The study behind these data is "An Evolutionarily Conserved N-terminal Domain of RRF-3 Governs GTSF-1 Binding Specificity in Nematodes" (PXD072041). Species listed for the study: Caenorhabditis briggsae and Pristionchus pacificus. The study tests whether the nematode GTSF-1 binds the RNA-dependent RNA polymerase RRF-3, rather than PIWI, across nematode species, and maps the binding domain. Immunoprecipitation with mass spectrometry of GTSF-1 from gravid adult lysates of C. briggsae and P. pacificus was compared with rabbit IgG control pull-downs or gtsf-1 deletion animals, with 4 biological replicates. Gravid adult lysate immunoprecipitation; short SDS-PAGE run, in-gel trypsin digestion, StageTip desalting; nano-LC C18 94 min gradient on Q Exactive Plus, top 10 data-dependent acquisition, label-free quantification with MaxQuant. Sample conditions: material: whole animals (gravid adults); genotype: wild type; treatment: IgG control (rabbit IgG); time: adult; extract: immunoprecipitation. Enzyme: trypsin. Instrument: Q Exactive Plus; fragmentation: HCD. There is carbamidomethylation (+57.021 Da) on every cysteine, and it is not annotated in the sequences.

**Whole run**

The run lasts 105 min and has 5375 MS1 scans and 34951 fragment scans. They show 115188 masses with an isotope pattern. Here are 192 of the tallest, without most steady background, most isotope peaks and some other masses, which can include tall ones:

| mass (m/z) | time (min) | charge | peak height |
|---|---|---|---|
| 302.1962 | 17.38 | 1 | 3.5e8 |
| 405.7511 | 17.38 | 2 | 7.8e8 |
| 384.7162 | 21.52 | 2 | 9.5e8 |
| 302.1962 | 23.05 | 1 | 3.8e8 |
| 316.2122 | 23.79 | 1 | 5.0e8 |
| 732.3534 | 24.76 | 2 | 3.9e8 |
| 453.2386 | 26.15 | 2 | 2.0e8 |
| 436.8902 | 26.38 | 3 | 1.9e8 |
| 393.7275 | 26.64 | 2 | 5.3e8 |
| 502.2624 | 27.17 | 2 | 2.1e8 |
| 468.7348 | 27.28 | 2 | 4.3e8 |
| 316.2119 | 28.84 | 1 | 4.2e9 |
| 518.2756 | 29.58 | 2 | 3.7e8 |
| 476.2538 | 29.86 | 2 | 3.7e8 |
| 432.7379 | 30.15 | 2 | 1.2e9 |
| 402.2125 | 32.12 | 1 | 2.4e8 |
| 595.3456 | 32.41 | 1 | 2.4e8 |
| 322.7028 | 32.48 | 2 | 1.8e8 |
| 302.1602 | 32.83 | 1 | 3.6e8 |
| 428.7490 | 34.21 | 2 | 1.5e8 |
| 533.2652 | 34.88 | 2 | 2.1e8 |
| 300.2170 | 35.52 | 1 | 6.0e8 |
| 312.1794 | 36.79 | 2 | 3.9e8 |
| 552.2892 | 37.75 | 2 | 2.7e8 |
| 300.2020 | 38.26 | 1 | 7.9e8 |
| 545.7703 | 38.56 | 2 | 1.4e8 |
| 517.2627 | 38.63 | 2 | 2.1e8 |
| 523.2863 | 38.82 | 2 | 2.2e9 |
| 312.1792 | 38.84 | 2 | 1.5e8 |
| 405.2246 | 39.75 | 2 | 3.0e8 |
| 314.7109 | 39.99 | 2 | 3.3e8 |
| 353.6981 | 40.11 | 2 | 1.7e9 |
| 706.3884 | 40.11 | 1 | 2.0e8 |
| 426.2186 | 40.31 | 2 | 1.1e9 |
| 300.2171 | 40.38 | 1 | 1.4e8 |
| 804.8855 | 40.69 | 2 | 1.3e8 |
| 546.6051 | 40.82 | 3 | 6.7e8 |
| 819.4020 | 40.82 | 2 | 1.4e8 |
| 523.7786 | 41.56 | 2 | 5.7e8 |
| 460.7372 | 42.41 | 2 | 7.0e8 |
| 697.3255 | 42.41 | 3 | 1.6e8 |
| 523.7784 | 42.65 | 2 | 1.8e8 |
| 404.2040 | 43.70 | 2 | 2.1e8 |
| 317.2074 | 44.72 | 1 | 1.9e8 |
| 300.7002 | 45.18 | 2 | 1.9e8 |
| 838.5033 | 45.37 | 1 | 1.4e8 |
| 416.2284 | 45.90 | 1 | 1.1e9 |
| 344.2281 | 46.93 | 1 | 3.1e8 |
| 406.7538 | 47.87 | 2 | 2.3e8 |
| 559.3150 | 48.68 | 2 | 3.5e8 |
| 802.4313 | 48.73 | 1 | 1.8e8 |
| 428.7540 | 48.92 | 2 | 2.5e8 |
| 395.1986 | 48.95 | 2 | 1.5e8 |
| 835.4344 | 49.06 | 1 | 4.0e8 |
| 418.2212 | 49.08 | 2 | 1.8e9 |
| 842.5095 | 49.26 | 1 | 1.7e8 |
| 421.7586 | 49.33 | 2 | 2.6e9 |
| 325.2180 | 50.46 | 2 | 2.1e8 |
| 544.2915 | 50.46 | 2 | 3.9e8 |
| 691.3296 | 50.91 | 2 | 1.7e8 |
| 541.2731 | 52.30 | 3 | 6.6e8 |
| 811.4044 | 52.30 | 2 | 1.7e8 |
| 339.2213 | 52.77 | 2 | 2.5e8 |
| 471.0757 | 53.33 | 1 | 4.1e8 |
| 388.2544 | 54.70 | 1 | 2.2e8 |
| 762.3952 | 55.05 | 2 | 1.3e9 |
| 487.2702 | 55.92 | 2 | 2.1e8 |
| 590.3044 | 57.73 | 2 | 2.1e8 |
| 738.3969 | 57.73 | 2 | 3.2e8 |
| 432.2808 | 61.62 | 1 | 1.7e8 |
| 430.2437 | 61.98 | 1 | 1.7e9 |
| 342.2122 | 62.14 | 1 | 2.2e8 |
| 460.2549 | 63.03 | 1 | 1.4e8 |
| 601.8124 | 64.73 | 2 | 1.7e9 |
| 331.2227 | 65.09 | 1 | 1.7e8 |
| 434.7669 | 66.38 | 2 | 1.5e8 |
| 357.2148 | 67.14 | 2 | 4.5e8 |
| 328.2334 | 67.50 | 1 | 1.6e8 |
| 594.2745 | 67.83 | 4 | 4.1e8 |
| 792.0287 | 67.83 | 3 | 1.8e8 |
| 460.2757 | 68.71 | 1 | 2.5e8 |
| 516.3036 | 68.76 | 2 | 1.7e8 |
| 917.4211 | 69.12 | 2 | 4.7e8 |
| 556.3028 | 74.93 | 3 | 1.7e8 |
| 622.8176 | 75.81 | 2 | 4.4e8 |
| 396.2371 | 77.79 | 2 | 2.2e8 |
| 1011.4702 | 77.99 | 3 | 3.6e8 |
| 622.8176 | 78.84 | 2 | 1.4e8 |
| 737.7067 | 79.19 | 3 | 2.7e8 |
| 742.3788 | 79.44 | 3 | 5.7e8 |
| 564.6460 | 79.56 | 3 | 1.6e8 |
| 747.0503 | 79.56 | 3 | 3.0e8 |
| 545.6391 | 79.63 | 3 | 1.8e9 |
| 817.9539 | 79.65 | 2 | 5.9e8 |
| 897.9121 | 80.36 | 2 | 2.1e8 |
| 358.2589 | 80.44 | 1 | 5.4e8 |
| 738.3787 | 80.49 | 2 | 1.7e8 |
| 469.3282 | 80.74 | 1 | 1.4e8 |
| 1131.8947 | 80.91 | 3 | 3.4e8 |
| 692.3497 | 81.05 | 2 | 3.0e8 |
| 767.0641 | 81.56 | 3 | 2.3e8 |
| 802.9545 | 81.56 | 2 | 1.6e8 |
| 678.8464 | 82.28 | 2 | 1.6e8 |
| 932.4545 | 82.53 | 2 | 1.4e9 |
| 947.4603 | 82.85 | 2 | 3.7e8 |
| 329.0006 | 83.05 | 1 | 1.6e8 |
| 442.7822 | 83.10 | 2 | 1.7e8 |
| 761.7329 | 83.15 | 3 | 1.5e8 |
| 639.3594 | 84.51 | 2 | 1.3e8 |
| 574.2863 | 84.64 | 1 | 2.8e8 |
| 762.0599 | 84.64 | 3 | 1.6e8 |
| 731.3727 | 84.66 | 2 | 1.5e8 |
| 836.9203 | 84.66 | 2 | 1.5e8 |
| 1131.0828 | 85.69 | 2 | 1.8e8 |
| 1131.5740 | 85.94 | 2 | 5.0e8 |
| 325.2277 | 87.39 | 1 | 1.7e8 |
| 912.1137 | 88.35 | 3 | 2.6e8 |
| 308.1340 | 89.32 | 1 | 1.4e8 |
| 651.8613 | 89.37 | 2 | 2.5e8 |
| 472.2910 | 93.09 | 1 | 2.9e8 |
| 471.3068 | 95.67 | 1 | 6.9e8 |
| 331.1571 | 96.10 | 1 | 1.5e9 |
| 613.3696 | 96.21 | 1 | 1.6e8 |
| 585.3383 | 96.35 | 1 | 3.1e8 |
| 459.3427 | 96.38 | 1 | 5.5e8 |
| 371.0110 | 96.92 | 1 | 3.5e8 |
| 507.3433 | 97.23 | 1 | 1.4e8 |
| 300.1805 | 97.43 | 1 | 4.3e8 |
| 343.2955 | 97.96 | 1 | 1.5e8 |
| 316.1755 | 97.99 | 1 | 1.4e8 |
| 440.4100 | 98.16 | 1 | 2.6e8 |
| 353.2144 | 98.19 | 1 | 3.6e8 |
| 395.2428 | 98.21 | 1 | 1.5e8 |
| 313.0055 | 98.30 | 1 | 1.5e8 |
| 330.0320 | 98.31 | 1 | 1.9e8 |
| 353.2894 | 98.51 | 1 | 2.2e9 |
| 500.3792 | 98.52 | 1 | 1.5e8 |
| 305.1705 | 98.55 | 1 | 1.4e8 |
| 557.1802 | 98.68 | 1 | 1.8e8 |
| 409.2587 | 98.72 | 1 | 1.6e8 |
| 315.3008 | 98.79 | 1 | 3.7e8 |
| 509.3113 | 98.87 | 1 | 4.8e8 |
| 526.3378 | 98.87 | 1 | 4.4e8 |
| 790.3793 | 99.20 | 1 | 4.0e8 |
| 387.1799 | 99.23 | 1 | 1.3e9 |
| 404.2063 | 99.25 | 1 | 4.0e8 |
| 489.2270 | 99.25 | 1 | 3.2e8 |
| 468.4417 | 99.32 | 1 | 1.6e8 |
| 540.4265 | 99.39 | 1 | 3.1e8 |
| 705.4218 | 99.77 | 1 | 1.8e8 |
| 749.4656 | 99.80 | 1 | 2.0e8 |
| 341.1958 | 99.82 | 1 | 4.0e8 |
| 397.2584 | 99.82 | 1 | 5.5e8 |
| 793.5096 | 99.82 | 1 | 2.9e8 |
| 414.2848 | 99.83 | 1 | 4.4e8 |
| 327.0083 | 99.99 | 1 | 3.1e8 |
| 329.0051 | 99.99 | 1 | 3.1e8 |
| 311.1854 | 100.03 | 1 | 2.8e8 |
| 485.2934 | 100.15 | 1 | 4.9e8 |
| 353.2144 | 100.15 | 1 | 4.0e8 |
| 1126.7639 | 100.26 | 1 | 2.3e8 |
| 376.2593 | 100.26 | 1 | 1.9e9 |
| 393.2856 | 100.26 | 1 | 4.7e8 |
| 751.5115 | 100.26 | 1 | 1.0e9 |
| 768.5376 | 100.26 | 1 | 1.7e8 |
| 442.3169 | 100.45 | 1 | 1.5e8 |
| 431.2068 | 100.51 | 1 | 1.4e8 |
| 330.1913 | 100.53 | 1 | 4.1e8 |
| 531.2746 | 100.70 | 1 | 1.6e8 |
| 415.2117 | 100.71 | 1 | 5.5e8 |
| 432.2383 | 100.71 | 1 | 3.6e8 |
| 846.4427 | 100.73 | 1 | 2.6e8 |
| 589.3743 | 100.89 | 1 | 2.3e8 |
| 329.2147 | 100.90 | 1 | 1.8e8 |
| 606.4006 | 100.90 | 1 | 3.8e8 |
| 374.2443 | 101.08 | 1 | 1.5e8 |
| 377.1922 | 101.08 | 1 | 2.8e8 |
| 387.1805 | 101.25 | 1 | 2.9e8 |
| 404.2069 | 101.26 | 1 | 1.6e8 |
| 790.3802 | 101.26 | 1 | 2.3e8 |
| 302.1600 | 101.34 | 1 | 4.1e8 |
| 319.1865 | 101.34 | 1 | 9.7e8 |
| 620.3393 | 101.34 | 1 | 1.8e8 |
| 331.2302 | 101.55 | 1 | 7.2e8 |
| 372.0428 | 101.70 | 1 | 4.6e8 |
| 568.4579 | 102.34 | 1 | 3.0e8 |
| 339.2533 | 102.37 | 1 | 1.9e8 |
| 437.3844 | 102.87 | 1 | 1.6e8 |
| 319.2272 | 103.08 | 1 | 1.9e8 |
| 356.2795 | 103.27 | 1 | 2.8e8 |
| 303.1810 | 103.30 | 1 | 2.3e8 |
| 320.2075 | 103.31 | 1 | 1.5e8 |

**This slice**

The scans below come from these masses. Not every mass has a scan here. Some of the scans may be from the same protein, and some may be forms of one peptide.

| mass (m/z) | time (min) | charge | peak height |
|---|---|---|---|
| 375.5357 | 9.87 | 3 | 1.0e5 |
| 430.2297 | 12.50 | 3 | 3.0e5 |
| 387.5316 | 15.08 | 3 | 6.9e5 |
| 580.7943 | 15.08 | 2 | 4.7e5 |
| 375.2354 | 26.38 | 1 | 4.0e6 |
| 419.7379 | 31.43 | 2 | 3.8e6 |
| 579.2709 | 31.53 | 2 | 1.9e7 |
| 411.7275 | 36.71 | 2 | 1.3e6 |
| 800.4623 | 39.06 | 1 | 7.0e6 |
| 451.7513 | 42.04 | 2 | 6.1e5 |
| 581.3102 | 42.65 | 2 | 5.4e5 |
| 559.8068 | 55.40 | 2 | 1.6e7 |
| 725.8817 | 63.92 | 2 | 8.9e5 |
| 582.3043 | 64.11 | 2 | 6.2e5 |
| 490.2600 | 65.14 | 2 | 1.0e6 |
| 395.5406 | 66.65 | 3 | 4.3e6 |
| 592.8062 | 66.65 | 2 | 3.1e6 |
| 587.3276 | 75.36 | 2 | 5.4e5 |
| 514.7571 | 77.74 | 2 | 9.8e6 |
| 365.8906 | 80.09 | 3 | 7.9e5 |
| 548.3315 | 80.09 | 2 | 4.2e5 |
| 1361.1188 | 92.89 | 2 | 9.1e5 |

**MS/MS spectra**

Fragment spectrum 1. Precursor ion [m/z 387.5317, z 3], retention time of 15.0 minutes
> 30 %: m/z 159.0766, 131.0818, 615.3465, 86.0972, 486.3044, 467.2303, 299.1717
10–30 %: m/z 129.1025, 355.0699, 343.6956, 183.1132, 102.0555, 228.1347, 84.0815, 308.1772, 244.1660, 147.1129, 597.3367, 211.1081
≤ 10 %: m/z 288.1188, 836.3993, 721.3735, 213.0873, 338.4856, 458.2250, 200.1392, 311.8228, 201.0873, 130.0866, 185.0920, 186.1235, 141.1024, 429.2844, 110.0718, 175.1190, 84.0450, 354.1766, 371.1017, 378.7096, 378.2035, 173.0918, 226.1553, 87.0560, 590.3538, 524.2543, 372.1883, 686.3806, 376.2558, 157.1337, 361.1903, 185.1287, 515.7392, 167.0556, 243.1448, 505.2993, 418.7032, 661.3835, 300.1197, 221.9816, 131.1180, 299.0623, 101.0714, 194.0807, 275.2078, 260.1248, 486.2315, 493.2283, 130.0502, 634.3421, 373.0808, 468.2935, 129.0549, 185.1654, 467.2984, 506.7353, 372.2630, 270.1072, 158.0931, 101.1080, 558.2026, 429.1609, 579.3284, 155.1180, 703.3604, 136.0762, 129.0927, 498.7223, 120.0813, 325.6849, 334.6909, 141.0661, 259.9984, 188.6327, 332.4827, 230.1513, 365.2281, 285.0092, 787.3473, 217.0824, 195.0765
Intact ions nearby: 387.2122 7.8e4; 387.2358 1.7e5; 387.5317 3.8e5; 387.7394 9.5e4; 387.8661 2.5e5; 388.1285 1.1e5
Sequence: LNPDSEETKK
Confidence: 99%
Source protein: eEF-1B gamma (WBGene00099931, A0A2A6CSP6, Pristionchus pacificus)
Interpreted peaks: 84.0450 is Imm-E-18 | 84.0815 is Imm-K-17 | 86.0972 is Imm-L/I | 87.0560 is Imm-N | 101.1080 is Imm-K | 102.0555 is Imm-E | 129.1025 is y1-18 | 130.0866 is y1-17 | 147.1129 is y1 | 188.6327 is y3^2 | 200.1392 is a2 | 211.1081 is b2-17 | 228.1347 is b2 | 275.2078 is y2 | 300.1197 is int PDS | 311.8228 is y8^3 | 361.1903 is y6^2 | 376.2558 is y3 | 418.7032 is y7^2 | 429.1609 is int PDSE | 458.2250 is y8-18^2 | 467.2303 is y8^2 | 505.2993 is y4 | 515.7392 is y9-17^2 | 524.2543 is y9^2 | 558.2026 is int PDSEE | 634.3421 is y5 | 703.3604 is y6-18 | 721.3735 is y6 | 836.3993 is y7

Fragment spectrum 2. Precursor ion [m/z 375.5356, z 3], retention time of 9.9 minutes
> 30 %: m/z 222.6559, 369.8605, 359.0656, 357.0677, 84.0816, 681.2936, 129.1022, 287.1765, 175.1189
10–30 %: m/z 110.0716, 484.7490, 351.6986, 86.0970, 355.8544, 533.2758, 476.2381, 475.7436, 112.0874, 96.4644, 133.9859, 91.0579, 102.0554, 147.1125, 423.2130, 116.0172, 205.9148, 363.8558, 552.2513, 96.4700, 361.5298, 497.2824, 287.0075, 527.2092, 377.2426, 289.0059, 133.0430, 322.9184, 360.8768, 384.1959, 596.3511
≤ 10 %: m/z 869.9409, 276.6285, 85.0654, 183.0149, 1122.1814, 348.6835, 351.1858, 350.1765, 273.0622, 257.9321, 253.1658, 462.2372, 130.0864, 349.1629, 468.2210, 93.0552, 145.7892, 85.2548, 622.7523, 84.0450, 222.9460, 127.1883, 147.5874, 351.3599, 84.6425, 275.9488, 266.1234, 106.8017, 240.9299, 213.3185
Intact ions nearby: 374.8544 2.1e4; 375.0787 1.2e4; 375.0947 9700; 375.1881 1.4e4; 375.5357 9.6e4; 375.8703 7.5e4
Sequence: RHEEELRR
Confidence: 98%
Source protein: Zinc finger protein (WBGene00116702, A0A2A6BHC5, Pristionchus pacificus)
Interpreted peaks: 84.0450 is Imm-E-18 | 86.0970 is Imm-L/I | 102.0554 is Imm-E | 110.0716 is Imm-H | 112.0874 is Imm-R-17 | 147.5874 is b2^2 | 175.1189 is y1 | 222.6559 is y3^2 | 276.6285 is b4^2 | 287.1765 is y4^2 | 351.6986 is y5^2 | 369.8605 is precursor-17^3 | 423.2130 is b3 | 475.7436 is b7^2 | 476.2381 is y7-17^2 | 484.7490 is y7^2 | 552.2513 is b4 | 681.2936 is b5

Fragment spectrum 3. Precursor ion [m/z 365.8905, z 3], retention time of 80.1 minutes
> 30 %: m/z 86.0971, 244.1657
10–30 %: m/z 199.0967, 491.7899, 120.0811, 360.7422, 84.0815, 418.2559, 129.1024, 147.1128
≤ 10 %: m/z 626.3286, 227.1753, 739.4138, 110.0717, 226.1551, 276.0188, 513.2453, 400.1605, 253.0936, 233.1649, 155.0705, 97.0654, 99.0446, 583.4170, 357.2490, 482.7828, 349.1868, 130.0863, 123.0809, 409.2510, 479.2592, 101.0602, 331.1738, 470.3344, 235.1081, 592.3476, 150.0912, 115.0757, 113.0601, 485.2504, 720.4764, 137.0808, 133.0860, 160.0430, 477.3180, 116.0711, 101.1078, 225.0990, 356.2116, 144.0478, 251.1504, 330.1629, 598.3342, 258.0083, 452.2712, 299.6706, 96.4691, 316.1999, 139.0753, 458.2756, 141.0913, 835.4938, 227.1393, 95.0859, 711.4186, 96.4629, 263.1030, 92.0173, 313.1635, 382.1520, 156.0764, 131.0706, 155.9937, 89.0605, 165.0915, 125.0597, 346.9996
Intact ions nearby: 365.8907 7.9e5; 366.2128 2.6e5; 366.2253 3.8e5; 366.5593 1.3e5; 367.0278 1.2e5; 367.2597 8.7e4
Sequence: LFDHLLLPK
Confidence: 99%
Source protein: Zinc finger protein (WBGene00116702, A0A2A6BHC5, Pristionchus pacificus)
Interpreted peaks: 84.0815 is Imm-K-17 | 86.0971 is Imm-L/I | 101.1078 is Imm-K | 110.0717 is Imm-H | 120.0811 is Imm-F | 129.1024 is y1-18 | 130.0863 is y1-17 | 147.1128 is y1 | 225.0990 is int DH-28 | 226.1551 is y2-18 | 227.1393 is y2-17 | 227.1753 is int LL | 233.1649 is a2 | 235.1081 is int FD-28 | 244.1657 is y2 | 251.1504 is int HL | 253.0936 is int DH | 263.1030 is int FD | 357.2490 is y3 | 360.7422 is y6^2 | 400.1605 is int FDH | 409.2510 is y7-18^2 | 418.2559 is y7^2 | 470.3344 is y4 | 477.3180 is int HLLL | 479.2592 is int DHLL | 482.7828 is y8-18^2 | 485.2504 is a4 | 491.7899 is y8^2 | 513.2453 is b4 | 583.4170 is y5 | 598.3342 is a5 | 626.3286 is b5 | 711.4186 is a6 | 720.4764 is y6 | 739.4138 is b6

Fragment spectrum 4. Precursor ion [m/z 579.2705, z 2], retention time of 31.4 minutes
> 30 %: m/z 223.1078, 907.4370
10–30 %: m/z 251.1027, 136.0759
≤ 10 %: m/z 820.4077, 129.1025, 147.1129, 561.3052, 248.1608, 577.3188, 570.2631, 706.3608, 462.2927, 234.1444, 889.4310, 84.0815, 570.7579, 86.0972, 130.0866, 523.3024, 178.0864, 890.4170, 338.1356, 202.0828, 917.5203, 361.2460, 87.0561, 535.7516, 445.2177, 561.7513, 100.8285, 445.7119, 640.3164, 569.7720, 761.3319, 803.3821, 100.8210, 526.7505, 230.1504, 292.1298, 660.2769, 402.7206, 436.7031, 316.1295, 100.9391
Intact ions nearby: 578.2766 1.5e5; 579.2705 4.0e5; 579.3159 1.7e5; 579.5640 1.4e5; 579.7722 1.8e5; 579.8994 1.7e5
Sequence: SYSNEDTLTK
Confidence: 99%
Source protein: eEF-1B gamma (WBGene00099931, A0A2A6CSP6, Pristionchus pacificus)
Interpreted peaks: 84.0815 is Imm-K-17 | 86.0972 is Imm-L/I | 87.0561 is Imm-N | 129.1025 is y1-18 | 130.0866 is y1-17 | 136.0759 is Imm-Y | 147.1129 is y1 | 202.0828 is int SN | 223.1078 is a2 | 230.1504 is y2-18 | 248.1608 is y2 | 251.1027 is b2 | 338.1356 is b3 | 361.2460 is y3 | 445.2177 is y8-18^2 | 445.7119 is y8-17^2 | 462.2927 is y4 | 526.7505 is y9-18^2 | 535.7516 is y9^2 | 570.2631 is precursor-18^2 | 570.7579 is precursor-17^2 | 577.3188 is y5 | 706.3608 is y6 | 803.3821 is y7-17 | 820.4077 is y7 | 889.4310 is y8-18 | 890.4170 is y8-17 | 907.4370 is y8

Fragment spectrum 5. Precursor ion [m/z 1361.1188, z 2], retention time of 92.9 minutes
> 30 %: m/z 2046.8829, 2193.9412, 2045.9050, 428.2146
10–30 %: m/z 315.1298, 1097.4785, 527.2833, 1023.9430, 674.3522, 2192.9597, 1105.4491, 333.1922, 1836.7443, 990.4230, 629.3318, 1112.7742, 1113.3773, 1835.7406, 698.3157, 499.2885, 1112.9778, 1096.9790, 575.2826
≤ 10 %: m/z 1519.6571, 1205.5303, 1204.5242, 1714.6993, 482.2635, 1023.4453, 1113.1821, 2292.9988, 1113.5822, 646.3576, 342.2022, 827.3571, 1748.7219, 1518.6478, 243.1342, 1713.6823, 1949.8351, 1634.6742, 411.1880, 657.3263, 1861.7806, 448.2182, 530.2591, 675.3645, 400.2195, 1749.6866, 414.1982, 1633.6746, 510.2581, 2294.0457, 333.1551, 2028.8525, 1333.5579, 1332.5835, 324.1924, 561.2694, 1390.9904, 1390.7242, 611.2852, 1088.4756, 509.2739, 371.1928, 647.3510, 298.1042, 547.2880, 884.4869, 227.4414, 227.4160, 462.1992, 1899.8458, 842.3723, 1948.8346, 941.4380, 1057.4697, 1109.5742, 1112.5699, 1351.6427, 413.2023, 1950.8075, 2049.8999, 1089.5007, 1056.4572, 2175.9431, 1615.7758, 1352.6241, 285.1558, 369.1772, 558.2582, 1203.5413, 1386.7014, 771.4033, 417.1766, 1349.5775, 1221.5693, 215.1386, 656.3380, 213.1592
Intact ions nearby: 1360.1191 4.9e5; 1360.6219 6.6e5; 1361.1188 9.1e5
Sequence: GQELVFPLSDDWQVDYESYDWK at M+2
Confidence: 80%
Runners-up: GQELVFPLSDDWQ(deam)VDYESYDWK at M+1 (confidence 15%)
Source protein: eEF-1B gamma (WBGene00099931, A0A2A6CSP6, Pristionchus pacificus)
Interpreted peaks (top candidate): 298.1042 is b3-17 | 315.1298 is b3 | 324.1924 is int ELV-18 | 333.1922 is y2 | 342.2022 is int ELV | 371.1928 is int QEL | 400.2195 is a4 | 411.1880 is b4-17 | 413.2023 is int PLSD | 428.2146 is b4 | 448.2182 is y3 | 499.2885 is a5 | 509.2739 is b5-18 | 510.2581 is b5-17 | 527.2833 is b5 | 611.2852 is y4 | 646.3576 is a6 | 656.3380 is b6-18 | 657.3263 is b6-17 | 674.3522 is b6 | 698.3157 is y5 | 771.4033 is b7 | 827.3571 is y6 | 884.4869 is b8 | 990.4230 is y7 | 1023.4453 is y16^2 | 1023.9430 is y16^2 iso1 | 1088.4756 is y17-17^2 | 1096.9790 is y17^2 | 1097.4785 is y17^2 iso1 | 1105.4491 is y8 | 1204.5242 is y9 | 1205.5303 is y9 iso1 | 1332.5835 is y10 | 1518.6478 is y11 | 1519.6571 is y11 iso1 | 1633.6746 is y12 | 1634.6742 is y12 iso1 | 1748.7219 is y13 | 1835.7406 is y14 | 1836.7443 is y14 iso1 | 1948.8346 is y15 | 1949.8351 is y15 iso1 | 2028.8525 is y16-17 | 2045.9050 is y16 | 2175.9431 is y17-17 | 2192.9597 is y17

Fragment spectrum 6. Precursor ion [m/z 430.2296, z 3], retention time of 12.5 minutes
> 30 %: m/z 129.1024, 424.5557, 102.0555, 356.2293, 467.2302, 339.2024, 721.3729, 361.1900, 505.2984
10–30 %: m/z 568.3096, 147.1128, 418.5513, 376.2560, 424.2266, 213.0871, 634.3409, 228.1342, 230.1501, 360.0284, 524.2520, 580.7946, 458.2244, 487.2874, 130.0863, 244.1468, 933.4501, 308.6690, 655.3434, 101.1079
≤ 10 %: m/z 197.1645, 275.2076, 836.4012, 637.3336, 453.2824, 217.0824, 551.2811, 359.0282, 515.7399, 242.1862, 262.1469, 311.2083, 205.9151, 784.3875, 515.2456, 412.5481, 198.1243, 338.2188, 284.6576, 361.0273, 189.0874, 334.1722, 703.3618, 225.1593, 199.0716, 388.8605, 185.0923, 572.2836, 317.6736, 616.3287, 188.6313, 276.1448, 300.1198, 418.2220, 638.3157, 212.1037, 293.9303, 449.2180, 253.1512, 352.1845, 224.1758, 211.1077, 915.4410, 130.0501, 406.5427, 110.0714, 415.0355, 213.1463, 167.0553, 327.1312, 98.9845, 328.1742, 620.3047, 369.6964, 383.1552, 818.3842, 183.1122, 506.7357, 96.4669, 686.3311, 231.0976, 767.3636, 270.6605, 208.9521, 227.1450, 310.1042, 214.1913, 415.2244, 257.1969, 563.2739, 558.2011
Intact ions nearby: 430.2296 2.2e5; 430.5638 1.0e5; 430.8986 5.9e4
Relative to scan 1, this peptide measures about 128.09 Da heavier. Shared peaks include that scan's y3^2, y4, y5, y6, y6^2, y7, y8^2 and y9^2. Moved by the same mass: that scan's b2 to 356.2293 (b3 here).
Sequence: KLNPDSEETKK
Confidence: 99%
Source protein: eEF-1B gamma (WBGene00099931, A0A2A6CSP6, Pristionchus pacificus)
Interpreted peaks: 101.1079 is a1 | 102.0555 is Imm-E | 129.1024 is y1-18 | 130.0863 is y1-17 | 147.1128 is y1 | 185.0923 is int PD-28 | 188.6313 is y3^2 | 189.0874 is int SE-28 | 199.0716 is int SE-18 | 212.1037 is int NP | 213.0871 is int PD | 214.1913 is a2 | 217.0824 is int SE | 224.1758 is b2-18 | 225.1593 is b2-17 | 227.1450 is b4^2 | 228.1342 is int LN | 230.1501 is int TK | 231.0976 is int ET | 242.1862 is b2 | 244.1468 is y4-18^2 | 253.1512 is y4^2 | 257.1969 is y2-18 | 275.2076 is y2 | 276.1448 is b5-17^2 | 284.6576 is b5^2 | 300.1198 is int PDS | 308.6690 is y5-18^2 | 317.6736 is y5^2 | 327.1312 is int NPD | 328.1742 is b6^2 | 338.2188 is b3-18 | 339.2024 is b3-17 | 352.1845 is y6-18^2 | 356.2293 is b3 | 361.1900 is y6^2 | 376.2560 is y3 | 424.2266 is precursor-18^3 | 424.5557 is precursor-17^3 | 453.2824 is b4 | 458.2244 is y8-18^2 | 467.2302 is y8^2 | 487.2874 is y4-18 | 505.2984 is y4 | 515.2456 is y9-18^2 | 515.7399 is y9-17^2 | 524.2520 is y9^2 | 551.2811 is b5-17 | 558.2011 is int PDSEE | 563.2739 is b10-17^2 | 568.3096 is b5 | 572.2836 is y10-17^2 | 580.7946 is y10^2 | 616.3287 is y5-18 | 634.3409 is y5 | 637.3336 is b6-18 | 638.3157 is b6-17 | 655.3434 is b6 | 703.3618 is y6-18 | 721.3729 is y6 | 767.3636 is b7-17 | 784.3875 is b7 | 818.3842 is y7-18 | 836.4012 is y7 | 915.4410 is y8-18 | 933.4501 is y8

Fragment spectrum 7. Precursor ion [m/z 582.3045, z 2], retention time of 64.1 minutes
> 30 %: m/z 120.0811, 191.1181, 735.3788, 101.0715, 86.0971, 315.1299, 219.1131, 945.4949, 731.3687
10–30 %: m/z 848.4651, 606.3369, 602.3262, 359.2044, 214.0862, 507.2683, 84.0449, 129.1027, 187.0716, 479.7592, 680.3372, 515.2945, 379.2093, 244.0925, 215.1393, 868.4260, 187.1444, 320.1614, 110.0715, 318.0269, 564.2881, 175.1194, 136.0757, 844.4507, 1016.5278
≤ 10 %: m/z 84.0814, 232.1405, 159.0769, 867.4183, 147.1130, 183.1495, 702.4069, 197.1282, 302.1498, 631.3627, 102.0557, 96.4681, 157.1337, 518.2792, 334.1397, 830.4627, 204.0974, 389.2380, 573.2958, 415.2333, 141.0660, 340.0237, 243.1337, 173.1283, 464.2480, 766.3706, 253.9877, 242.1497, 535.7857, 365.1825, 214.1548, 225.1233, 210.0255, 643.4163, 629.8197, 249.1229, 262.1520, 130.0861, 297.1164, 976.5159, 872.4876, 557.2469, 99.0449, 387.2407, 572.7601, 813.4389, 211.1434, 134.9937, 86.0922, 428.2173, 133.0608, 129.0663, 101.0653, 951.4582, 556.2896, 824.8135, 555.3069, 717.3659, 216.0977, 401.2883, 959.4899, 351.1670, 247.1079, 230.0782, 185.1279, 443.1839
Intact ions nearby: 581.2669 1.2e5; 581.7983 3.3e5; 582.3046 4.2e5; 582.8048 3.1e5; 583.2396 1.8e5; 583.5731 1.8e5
Sequence: FADQALELEK
Confidence: 98%
Source protein: Tetratricopeptide repeat-containing protein (WBGene00281325, A0A2A6CUD3, Pristionchus pacificus)
Interpreted peaks: 84.0449 is Imm-E-18 | 84.0814 is Imm-K-17 | 86.0971 is Imm-L/I | 101.0715 is Imm-Q | 102.0557 is Imm-E | 120.0811 is Imm-F | 129.1027 is y1-18 | 130.0861 is y1-17 | 147.1130 is y1 | 191.1181 is a2 | 219.1131 is b2 | 334.1397 is b3 | 389.2380 is y3 | 464.2480 is y8-18^2 | 518.2792 is y4 | 573.2958 is precursor-18^2 | 631.3627 is y5 | 702.4069 is y6 | 813.4389 is y7-17 | 830.4627 is y7 | 945.4949 is y8 | 1016.5278 is y9
Likely also present: ADQLEVQFGR, 2+, precursor 581.80. Ions: 175.1194 is y1 | 187.0716 is b2 | 232.1405 is y2 | 315.1299 is b3 | 379.2093 is y3 | 428.2173 is b4 | 507.2683 is y4 | 606.3369 is y5 | 735.3788 is y6 | 848.4651 is y7 | 976.5159 is y8

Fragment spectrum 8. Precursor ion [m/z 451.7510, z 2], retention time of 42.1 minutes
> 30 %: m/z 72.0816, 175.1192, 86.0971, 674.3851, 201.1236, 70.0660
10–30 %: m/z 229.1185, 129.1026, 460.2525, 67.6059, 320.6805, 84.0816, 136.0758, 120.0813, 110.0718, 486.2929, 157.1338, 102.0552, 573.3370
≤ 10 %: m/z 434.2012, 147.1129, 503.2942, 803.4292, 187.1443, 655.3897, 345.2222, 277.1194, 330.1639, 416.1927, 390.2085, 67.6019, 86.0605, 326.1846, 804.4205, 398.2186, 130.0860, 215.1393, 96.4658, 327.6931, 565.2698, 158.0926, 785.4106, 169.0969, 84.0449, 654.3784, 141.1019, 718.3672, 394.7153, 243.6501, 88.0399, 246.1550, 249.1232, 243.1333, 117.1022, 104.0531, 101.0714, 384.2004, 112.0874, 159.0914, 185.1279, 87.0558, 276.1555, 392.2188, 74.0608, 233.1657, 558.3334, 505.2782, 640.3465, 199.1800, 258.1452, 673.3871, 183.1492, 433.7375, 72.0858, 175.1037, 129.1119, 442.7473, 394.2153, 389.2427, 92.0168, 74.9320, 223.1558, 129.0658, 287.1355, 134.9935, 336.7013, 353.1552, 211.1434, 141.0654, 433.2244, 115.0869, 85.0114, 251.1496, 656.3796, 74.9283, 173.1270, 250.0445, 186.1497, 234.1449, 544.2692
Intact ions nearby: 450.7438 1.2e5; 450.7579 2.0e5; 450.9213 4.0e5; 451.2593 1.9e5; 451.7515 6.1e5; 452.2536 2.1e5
Sequence: VETIDVAR
Confidence: 99%
Source protein: Mma-1 (WBGene00099965, A0A2A6C9W2, Pristionchus pacificus)
Interpreted peaks: 72.0816 is Imm-V | 74.0608 is Imm-T | 84.0449 is Imm-E-18 | 86.0971 is Imm-L/I | 88.0399 is Imm-D | 102.0552 is Imm-E | 112.0874 is Imm-R-17 | 158.0926 is y1-17 | 175.1192 is y1 | 187.1443 is int TI-28 | 201.1236 is a2 | 215.1393 is int TI | 229.1185 is b2 | 246.1550 is y2 | 330.1639 is b3 | 345.2222 is y3 | 442.7473 is precursor-18^2 | 460.2525 is y4 | 573.3370 is y5 | 656.3796 is y6-18 | 674.3851 is y6 | 785.4106 is y7-18 | 803.4292 is y7

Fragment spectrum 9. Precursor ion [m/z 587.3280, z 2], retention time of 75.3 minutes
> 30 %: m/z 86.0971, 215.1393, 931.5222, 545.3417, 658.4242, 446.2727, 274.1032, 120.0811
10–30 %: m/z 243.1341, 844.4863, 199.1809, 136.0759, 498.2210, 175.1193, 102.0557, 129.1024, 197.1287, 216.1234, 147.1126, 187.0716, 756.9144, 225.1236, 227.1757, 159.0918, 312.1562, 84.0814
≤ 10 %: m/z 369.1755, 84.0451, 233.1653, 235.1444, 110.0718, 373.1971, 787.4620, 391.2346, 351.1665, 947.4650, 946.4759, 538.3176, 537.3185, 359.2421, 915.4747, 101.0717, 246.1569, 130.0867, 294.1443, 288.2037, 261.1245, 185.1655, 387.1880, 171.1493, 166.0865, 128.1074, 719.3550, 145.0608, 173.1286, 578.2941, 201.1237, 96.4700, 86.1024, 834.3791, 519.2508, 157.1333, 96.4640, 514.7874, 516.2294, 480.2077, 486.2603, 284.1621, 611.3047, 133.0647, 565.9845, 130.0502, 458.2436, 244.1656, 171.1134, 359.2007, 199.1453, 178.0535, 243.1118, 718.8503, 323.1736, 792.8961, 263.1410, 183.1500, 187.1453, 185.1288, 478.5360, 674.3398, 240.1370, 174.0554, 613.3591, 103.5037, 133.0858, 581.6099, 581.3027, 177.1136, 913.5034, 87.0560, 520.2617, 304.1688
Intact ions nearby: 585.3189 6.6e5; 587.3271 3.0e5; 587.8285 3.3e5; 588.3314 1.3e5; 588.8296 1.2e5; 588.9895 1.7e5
Sequence: ELSGEIVSAIR
Confidence: 99%
Source protein: Mma-1 (WBGene00099965, A0A2A6C9W2, Pristionchus pacificus)
Interpreted peaks: 84.0451 is Imm-E-18 | 86.0971 is Imm-L/I | 102.0557 is a1 | 145.0608 is int SG | 157.1333 is int AI-28 | 173.1286 is int LS-28 | 175.1193 is y1 | 185.1288 is int AI | 187.0716 is int GE | 201.1237 is int LS | 215.1393 is a2 | 225.1236 is b2-18 | 243.1341 is b2 | 274.1032 is int SGE | 288.2037 is y2 | 312.1562 is b3-18 | 359.2421 is y3 | 369.1755 is b4-18 | 387.1880 is b4 | 446.2727 is y4 | 498.2210 is b5-18 | 516.2294 is b5 | 545.3417 is y5 | 611.3047 is b6-18 | 658.4242 is y6 | 787.4620 is y7 | 844.4863 is y8 | 913.5034 is y9-18 | 931.5222 is y9

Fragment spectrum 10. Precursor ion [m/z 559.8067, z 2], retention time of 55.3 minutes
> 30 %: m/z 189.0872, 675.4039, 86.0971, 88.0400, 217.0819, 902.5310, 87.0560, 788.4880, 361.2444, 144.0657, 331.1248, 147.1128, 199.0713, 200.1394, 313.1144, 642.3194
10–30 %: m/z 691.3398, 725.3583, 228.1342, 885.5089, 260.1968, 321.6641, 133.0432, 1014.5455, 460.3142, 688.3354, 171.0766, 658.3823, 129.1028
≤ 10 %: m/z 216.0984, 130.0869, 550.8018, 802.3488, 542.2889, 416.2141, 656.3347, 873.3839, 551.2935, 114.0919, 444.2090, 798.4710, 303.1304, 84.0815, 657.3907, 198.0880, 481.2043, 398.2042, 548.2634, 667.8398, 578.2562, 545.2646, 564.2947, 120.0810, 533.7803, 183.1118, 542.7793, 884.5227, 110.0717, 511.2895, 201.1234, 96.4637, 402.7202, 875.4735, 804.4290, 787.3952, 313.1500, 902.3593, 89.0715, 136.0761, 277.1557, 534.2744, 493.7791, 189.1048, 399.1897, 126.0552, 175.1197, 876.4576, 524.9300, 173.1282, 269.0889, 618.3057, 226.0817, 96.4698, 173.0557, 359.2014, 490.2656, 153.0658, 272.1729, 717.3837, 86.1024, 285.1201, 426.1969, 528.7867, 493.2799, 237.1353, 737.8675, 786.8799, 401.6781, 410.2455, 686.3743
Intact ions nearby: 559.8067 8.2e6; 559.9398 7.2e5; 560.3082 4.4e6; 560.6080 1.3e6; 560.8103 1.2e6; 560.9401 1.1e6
Sequence: SLDQQSTVIK
Confidence: 65%
Source protein: DAGKc domain-containing protein (WBGene00204275, A0A2A6BDI9, Pristionchus pacificus), if the peptide is right
Interpreted peaks: 84.0815 is Imm-K-17 | 86.0971 is Imm-L/I | 88.0400 is Imm-D | 129.1028 is y1-18 | 130.0869 is y1-17 | 147.1128 is y1 | 173.1282 is a2 | 183.1118 is b2-18 | 201.1234 is b2 | 260.1968 is y2 | 416.2141 is a4 | 426.1969 is b4-18 | 444.2090 is b4 | 460.3142 is y4 | 550.8018 is precursor-18^2 | 551.2935 is precursor-17^2 | 657.3907 is y6-18 | 658.3823 is y6-17 | 675.4039 is y6 | 1014.5455 is y9-17

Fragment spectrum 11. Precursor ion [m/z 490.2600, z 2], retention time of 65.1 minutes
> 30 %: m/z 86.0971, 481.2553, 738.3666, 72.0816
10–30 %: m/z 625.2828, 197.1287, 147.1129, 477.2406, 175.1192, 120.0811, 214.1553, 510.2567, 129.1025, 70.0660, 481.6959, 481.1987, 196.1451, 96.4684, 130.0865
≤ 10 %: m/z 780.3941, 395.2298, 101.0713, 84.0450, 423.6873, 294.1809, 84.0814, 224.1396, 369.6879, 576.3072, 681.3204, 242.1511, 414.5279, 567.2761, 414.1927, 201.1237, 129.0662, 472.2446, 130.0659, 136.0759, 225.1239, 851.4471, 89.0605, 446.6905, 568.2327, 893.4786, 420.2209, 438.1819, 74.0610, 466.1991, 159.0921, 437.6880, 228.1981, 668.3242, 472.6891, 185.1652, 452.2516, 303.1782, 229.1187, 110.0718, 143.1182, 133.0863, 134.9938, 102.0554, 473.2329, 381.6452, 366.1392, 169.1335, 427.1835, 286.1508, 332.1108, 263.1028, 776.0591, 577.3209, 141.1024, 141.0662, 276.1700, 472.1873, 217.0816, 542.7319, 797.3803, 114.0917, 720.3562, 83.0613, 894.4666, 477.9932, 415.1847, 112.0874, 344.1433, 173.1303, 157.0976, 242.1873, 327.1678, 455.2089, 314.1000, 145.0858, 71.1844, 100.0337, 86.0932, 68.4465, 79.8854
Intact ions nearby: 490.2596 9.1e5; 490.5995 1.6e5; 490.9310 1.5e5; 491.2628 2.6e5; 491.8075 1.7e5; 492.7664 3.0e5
Sequence: QLLDDTFK
Confidence: 99%
Source protein: Zinc finger protein (WBGene00116702, A0A2A6BHC5, Pristionchus pacificus)
Interpreted peaks: 74.0610 is Imm-T | 84.0450 is Imm-Q-17 | 84.0814 is Imm-K-17 | 86.0971 is Imm-L/I | 101.0713 is a1 | 120.0811 is Imm-F | 129.1025 is y1-18 | 130.0865 is y1-17 | 147.1129 is y1 | 201.1237 is int LD-28 | 214.1553 is a2 | 217.0816 is int DT | 224.1396 is b2-18 | 225.1239 is b2-17 | 229.1187 is int LD | 242.1511 is b2 | 276.1700 is y2-18 | 294.1809 is y2 | 314.1000 is int DDT-18 | 332.1108 is int DDT | 344.1433 is int LDD | 369.6879 is y6^2 | 395.2298 is y3 | 452.2516 is b4-18 | 481.2553 is precursor-18^2 | 510.2567 is y4 | 567.2761 is b5-18 | 625.2828 is y5 | 668.3242 is b6-18 | 720.3562 is y6-18 | 738.3666 is y6 | 851.4471 is y7

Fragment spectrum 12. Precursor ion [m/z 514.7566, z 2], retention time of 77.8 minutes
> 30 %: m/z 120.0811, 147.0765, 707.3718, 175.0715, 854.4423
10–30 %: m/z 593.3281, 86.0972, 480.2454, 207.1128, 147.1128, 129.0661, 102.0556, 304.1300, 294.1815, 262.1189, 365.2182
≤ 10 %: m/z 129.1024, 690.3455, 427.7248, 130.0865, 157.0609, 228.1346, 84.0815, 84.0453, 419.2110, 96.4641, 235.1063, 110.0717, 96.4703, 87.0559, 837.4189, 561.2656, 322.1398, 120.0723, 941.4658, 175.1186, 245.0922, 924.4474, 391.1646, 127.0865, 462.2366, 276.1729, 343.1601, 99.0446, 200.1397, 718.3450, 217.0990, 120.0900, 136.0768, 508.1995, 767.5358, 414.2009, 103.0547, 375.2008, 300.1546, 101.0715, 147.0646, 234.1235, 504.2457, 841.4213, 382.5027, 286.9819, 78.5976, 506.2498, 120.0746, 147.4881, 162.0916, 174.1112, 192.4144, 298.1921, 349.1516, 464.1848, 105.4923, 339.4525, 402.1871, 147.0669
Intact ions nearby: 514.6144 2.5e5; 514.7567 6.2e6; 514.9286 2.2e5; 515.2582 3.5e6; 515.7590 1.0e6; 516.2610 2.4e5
Sequence: SSFNLDAFK
Confidence: 99%
Source protein: eEF-1B gamma (WBGene00099931, A0A2A6CSP6, Pristionchus pacificus)
Interpreted peaks: 84.0815 is Imm-K-17 | 86.0972 is Imm-L/I | 87.0559 is Imm-N | 120.0811 is Imm-F | 129.1024 is y1-18 | 130.0865 is y1-17 | 147.0765 is a2 | 147.1128 is y1 | 157.0609 is b2-18 | 175.0715 is b2 | 200.1397 is int NL-28 | 207.1128 is int SF-28 | 217.0990 is int SF-18 | 228.1346 is int NL | 234.1235 is int FN-28 | 235.1063 is int SF | 262.1189 is int FN | 276.1729 is y2-18 | 294.1815 is y2 | 300.1546 is int LDA | 304.1300 is b3-18 | 322.1398 is b3 | 343.1601 is int NLD | 349.1516 is int SFN | 365.2182 is y3 | 375.2008 is int FNL | 414.2009 is int NLDA | 419.2110 is y7-17^2 | 427.7248 is y7^2 | 462.2366 is y4-18 | 480.2454 is y4 | 593.3281 is y5 | 690.3455 is y6-17 | 707.3718 is y6 | 837.4189 is y7-17 | 854.4423 is y7 | 924.4474 is y8-17 | 941.4658 is y8

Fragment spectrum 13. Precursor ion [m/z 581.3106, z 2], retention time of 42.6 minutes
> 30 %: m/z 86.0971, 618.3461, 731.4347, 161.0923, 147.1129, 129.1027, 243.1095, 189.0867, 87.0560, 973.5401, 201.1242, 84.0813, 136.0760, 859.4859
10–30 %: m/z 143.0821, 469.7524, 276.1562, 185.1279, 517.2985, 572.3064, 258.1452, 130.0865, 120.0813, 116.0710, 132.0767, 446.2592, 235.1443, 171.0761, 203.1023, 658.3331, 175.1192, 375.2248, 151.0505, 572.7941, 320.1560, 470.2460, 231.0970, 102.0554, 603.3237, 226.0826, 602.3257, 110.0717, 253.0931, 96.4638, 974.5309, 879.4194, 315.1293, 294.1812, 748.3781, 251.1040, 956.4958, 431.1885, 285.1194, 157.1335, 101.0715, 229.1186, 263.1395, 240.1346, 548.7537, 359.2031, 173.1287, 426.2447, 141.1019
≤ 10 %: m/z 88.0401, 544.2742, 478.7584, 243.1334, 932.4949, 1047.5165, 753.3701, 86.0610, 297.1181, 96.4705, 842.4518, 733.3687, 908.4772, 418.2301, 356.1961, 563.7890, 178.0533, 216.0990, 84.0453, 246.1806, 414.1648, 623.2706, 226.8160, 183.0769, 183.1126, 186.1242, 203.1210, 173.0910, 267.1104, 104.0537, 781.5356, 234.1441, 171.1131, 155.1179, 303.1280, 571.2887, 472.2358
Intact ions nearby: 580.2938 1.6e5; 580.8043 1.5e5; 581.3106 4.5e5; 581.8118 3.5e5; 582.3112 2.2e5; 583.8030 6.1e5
Sequence: STNQLTAAVEK
Confidence: 99%
Source protein: Mma-1 (WBGene00099965, A0A2A6C9W2, Pristionchus pacificus)
Interpreted peaks: 84.0453 is Imm-E-18 | 84.0813 is Imm-K-17 | 86.0971 is Imm-L/I | 87.0560 is Imm-N | 101.0715 is Imm-Q | 102.0554 is Imm-E | 129.1027 is y1-18 | 130.0865 is y1-17 | 143.0821 is int AA | 147.1129 is y1 | 161.0923 is a2 | 171.0761 is b2-18 | 171.1131 is int AV | 173.0910 is int TA | 189.0867 is b2 | 201.1242 is int VE-28 | 216.0990 is int TN | 229.1186 is int VE | 243.1095 is int NQ | 258.1452 is y2-18 | 276.1562 is y2 | 285.1194 is b3-18 | 303.1280 is b3 | 356.1961 is int NQL | 375.2248 is y3 | 414.1648 is b4-17 | 431.1885 is b4 | 446.2592 is y4 | 478.7584 is y9-17^2 | 517.2985 is y5 | 544.2742 is b5 | 572.3064 is precursor-18^2 | 572.7941 is precursor-17^2 | 618.3461 is y6 | 731.4347 is y7 | 842.4518 is y8-17 | 859.4859 is y8 | 956.4958 is y9-17 | 973.5401 is y9

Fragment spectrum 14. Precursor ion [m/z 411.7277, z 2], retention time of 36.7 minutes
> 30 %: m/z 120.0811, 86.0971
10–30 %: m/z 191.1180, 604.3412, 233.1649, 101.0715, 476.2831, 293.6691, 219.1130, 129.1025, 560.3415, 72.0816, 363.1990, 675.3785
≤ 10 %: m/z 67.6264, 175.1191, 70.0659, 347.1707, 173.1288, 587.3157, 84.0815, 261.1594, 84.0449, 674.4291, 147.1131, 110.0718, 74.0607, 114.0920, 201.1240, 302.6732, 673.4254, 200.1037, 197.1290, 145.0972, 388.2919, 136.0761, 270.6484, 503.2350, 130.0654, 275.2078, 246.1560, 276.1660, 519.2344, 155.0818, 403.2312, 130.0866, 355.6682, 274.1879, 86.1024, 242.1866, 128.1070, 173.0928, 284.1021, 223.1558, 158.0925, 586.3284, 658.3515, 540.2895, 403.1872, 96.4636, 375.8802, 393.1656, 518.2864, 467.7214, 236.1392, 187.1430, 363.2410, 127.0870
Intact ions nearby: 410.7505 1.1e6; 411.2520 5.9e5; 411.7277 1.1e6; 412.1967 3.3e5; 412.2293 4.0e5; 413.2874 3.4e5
Sequence: FAQLSTR
Confidence: 99%
Source protein: Zinc finger protein (WBGene00116702, A0A2A6BHC5, Pristionchus pacificus)
Interpreted peaks: 74.0607 is Imm-T | 84.0449 is Imm-Q-17 | 86.0971 is Imm-L/I | 101.0715 is Imm-Q | 120.0811 is Imm-F | 158.0925 is y1-17 | 173.1288 is int LS-28 | 175.1191 is y1 | 191.1180 is a2 | 200.1037 is int AQ | 201.1240 is int LS | 219.1130 is b2 | 276.1660 is y2 | 293.6691 is y5-18^2 | 302.6732 is y5^2 | 347.1707 is b3 | 363.1990 is y3 | 476.2831 is y4 | 586.3284 is y5-18 | 587.3157 is y5-17 | 604.3412 is y5 | 658.3515 is y6-17 | 675.3785 is y6

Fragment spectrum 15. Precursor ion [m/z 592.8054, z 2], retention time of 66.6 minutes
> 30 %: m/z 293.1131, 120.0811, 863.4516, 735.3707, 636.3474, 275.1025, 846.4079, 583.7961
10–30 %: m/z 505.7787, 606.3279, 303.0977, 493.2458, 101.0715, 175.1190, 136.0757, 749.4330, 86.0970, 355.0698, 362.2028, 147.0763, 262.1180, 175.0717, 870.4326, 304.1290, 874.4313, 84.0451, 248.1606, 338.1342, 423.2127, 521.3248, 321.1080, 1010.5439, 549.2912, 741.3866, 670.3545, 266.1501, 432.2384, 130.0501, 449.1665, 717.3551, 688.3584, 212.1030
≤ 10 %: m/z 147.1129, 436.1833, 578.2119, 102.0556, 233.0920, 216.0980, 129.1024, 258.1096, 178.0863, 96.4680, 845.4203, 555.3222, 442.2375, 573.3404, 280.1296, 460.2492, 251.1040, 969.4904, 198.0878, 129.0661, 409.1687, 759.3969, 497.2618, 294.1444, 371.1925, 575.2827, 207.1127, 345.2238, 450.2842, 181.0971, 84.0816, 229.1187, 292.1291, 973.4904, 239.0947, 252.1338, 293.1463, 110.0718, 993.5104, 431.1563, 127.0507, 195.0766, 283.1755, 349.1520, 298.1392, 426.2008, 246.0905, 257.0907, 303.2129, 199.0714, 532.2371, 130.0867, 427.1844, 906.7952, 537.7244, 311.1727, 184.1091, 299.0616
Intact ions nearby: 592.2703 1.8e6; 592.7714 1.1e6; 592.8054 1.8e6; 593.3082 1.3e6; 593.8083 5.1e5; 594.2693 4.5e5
Against scan 12, this peptide measures about 156.10 Da heavier. The peaks in common include that scan's b2. Moved by the same mass: that scan's y1 to 303.2129 (y2 here), y2 to 450.2842 (y3 here), y3 to 521.3248 (y4 here), y4 to 636.3474 (y5 here), y5 to 749.4330 (y6 here).
Sequence: SSFNLDAFKR
Confidence: 99%
Source protein: eEF-1B gamma (WBGene00099931, A0A2A6CSP6, Pristionchus pacificus)
Interpreted peaks: 84.0816 is Imm-K-17 | 86.0970 is Imm-L/I | 120.0811 is Imm-F | 147.0763 is a2 | 175.0717 is b2 | 175.1190 is y1 | 294.1444 is a3 | 303.2129 is y2 | 304.1290 is b3-18 | 349.1520 is int SFN | 432.2384 is y7^2 | 436.1833 is b4 | 450.2842 is y3 | 497.2618 is y8-17^2 | 505.7787 is y8^2 | 521.3248 is y4 | 532.2371 is b5-17 | 549.2912 is y9^2 | 583.7961 is precursor-18^2 | 636.3474 is y5 | 749.4330 is y6 | 993.5104 is y8-17 | 1010.5439 is y8

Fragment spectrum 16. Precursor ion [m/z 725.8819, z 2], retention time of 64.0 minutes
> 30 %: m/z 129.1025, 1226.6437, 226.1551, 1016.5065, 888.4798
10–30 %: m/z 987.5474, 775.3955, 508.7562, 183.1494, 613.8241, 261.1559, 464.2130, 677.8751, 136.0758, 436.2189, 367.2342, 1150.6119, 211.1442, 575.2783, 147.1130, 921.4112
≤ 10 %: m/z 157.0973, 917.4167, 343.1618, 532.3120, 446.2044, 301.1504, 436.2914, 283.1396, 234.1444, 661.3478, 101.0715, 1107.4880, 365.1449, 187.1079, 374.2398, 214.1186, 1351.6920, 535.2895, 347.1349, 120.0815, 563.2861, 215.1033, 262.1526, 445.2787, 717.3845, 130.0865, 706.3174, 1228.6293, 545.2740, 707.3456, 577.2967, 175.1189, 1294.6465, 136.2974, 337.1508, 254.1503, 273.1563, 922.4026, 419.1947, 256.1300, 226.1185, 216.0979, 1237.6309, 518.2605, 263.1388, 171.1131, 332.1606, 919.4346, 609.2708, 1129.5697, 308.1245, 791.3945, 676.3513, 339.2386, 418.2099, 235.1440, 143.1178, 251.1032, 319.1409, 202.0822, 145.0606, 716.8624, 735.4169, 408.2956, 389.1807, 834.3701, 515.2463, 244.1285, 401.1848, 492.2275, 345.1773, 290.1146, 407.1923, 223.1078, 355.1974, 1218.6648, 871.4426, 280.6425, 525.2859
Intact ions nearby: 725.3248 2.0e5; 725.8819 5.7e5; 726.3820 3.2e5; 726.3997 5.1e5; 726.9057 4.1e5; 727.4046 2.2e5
Sequence: VGGSYVLNESALNK
Confidence: 99%
Source protein: Zinc finger protein (WBGene00116702, A0A2A6BHC5, Pristionchus pacificus)
Interpreted peaks: 129.1025 is a2 | 130.0865 is y1-17 | 136.0758 is Imm-Y | 145.0606 is int GS | 147.1130 is y1 | 157.0973 is b2 | 202.0822 is int GGS | 214.1186 is b3 | 223.1078 is int SY-28 | 235.1440 is int YV-28 | 244.1285 is y2-17 | 251.1032 is int SY | 261.1559 is y2 | 263.1388 is int YV | 273.1563 is a4 | 283.1396 is b4-18 | 290.1146 is int GSY-18 | 301.1504 is b4 | 308.1245 is int GSY | 365.1449 is int GGSY | 374.2398 is y3 | 407.1923 is int GSYV | 436.2189 is a5 | 445.2787 is y4 | 446.2044 is b5-18 | 464.2130 is b5 | 532.3120 is y5 | 535.2895 is a6 | 545.2740 is b6-18 | 563.2861 is b6 | 661.3478 is y6 | 676.3513 is y13^2 | 775.3955 is y7 | 871.4426 is y8-17 | 888.4798 is y8 | 987.5474 is y9 | 1150.6119 is y10 | 1237.6309 is y11 | 1294.6465 is y12 | 1351.6920 is y13

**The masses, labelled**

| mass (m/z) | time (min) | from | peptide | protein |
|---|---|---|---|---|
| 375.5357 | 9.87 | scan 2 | RHEEELRR | Zinc finger protein (A0A2A6BHC5) |
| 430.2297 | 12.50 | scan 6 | KLNPDSEETKK | eEF-1B gamma (A0A2A6CSP6) |
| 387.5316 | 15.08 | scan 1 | LNPDSEETKK | eEF-1B gamma (A0A2A6CSP6) |
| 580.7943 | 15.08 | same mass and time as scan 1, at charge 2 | LNPDSEETKK | eEF-1B gamma (A0A2A6CSP6) |
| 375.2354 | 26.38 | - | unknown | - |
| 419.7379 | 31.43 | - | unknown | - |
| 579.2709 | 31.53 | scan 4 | SYSNEDTLTK | eEF-1B gamma (A0A2A6CSP6) |
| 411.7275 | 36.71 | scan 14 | FAQLSTR | Zinc finger protein (A0A2A6BHC5) |
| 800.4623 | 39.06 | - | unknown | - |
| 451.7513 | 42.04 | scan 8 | VETIDVAR | Mma-1 (A0A2A6C9W2) |
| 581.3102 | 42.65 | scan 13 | STNQLTAAVEK | Mma-1 (A0A2A6C9W2) |
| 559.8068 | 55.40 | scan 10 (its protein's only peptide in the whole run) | SLDQQSTVIK (uncertain) | DAGKc domain-containing protein (A0A2A6BDI9), if the peptide is right (rests on one peptide) |
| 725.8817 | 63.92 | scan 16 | VGGSYVLNESALNK | Zinc finger protein (A0A2A6BHC5) |
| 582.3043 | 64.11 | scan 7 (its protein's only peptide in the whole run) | FADQALELEK | Tetratricopeptide repeat-containing protein (A0A2A6CUD3) (rests on one peptide) |
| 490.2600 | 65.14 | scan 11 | QLLDDTFK | Zinc finger protein (A0A2A6BHC5) |
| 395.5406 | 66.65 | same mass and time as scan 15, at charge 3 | SSFNLDAFKR | eEF-1B gamma (A0A2A6CSP6) |
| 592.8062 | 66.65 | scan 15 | SSFNLDAFKR | eEF-1B gamma (A0A2A6CSP6) |
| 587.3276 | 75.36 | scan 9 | ELSGEIVSAIR | Mma-1 (A0A2A6C9W2) |
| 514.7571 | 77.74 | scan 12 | SSFNLDAFK | eEF-1B gamma (A0A2A6CSP6) |
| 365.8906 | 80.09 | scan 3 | LFDHLLLPK | Zinc finger protein (A0A2A6BHC5) |
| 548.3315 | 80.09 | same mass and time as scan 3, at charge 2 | LFDHLLLPK | Zinc finger protein (A0A2A6BHC5) |
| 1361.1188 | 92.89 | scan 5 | GQELVFPLSDDWQVDYESYDWK at M+2 (uncertain) | eEF-1B gamma (A0A2A6CSP6) |

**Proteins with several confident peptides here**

- Scans 1, 4, 5, 6, 12 and 15: 6 peptides of eEF-1B gamma (WBGene00099931, A0A2A6CSP6, Pristionchus pacificus). These scans cover residues 262-281 and 355-387 of its 411 residues.
- Scans 2, 3, 11, 14 and 16: 5 peptides of Zinc finger protein (WBGene00116702, A0A2A6BHC5, Pristionchus pacificus). These scans cover residues 43-56, 234-241, 304-312, 374-380 and 500-507 of its 1754 residues.
- Scans 8, 9 and 13: 3 peptides of Mma-1 (WBGene00099965, A0A2A6C9W2, Pristionchus pacificus). These scans cover residues 190-200, 606-616 and 655-662 of its 858 residues.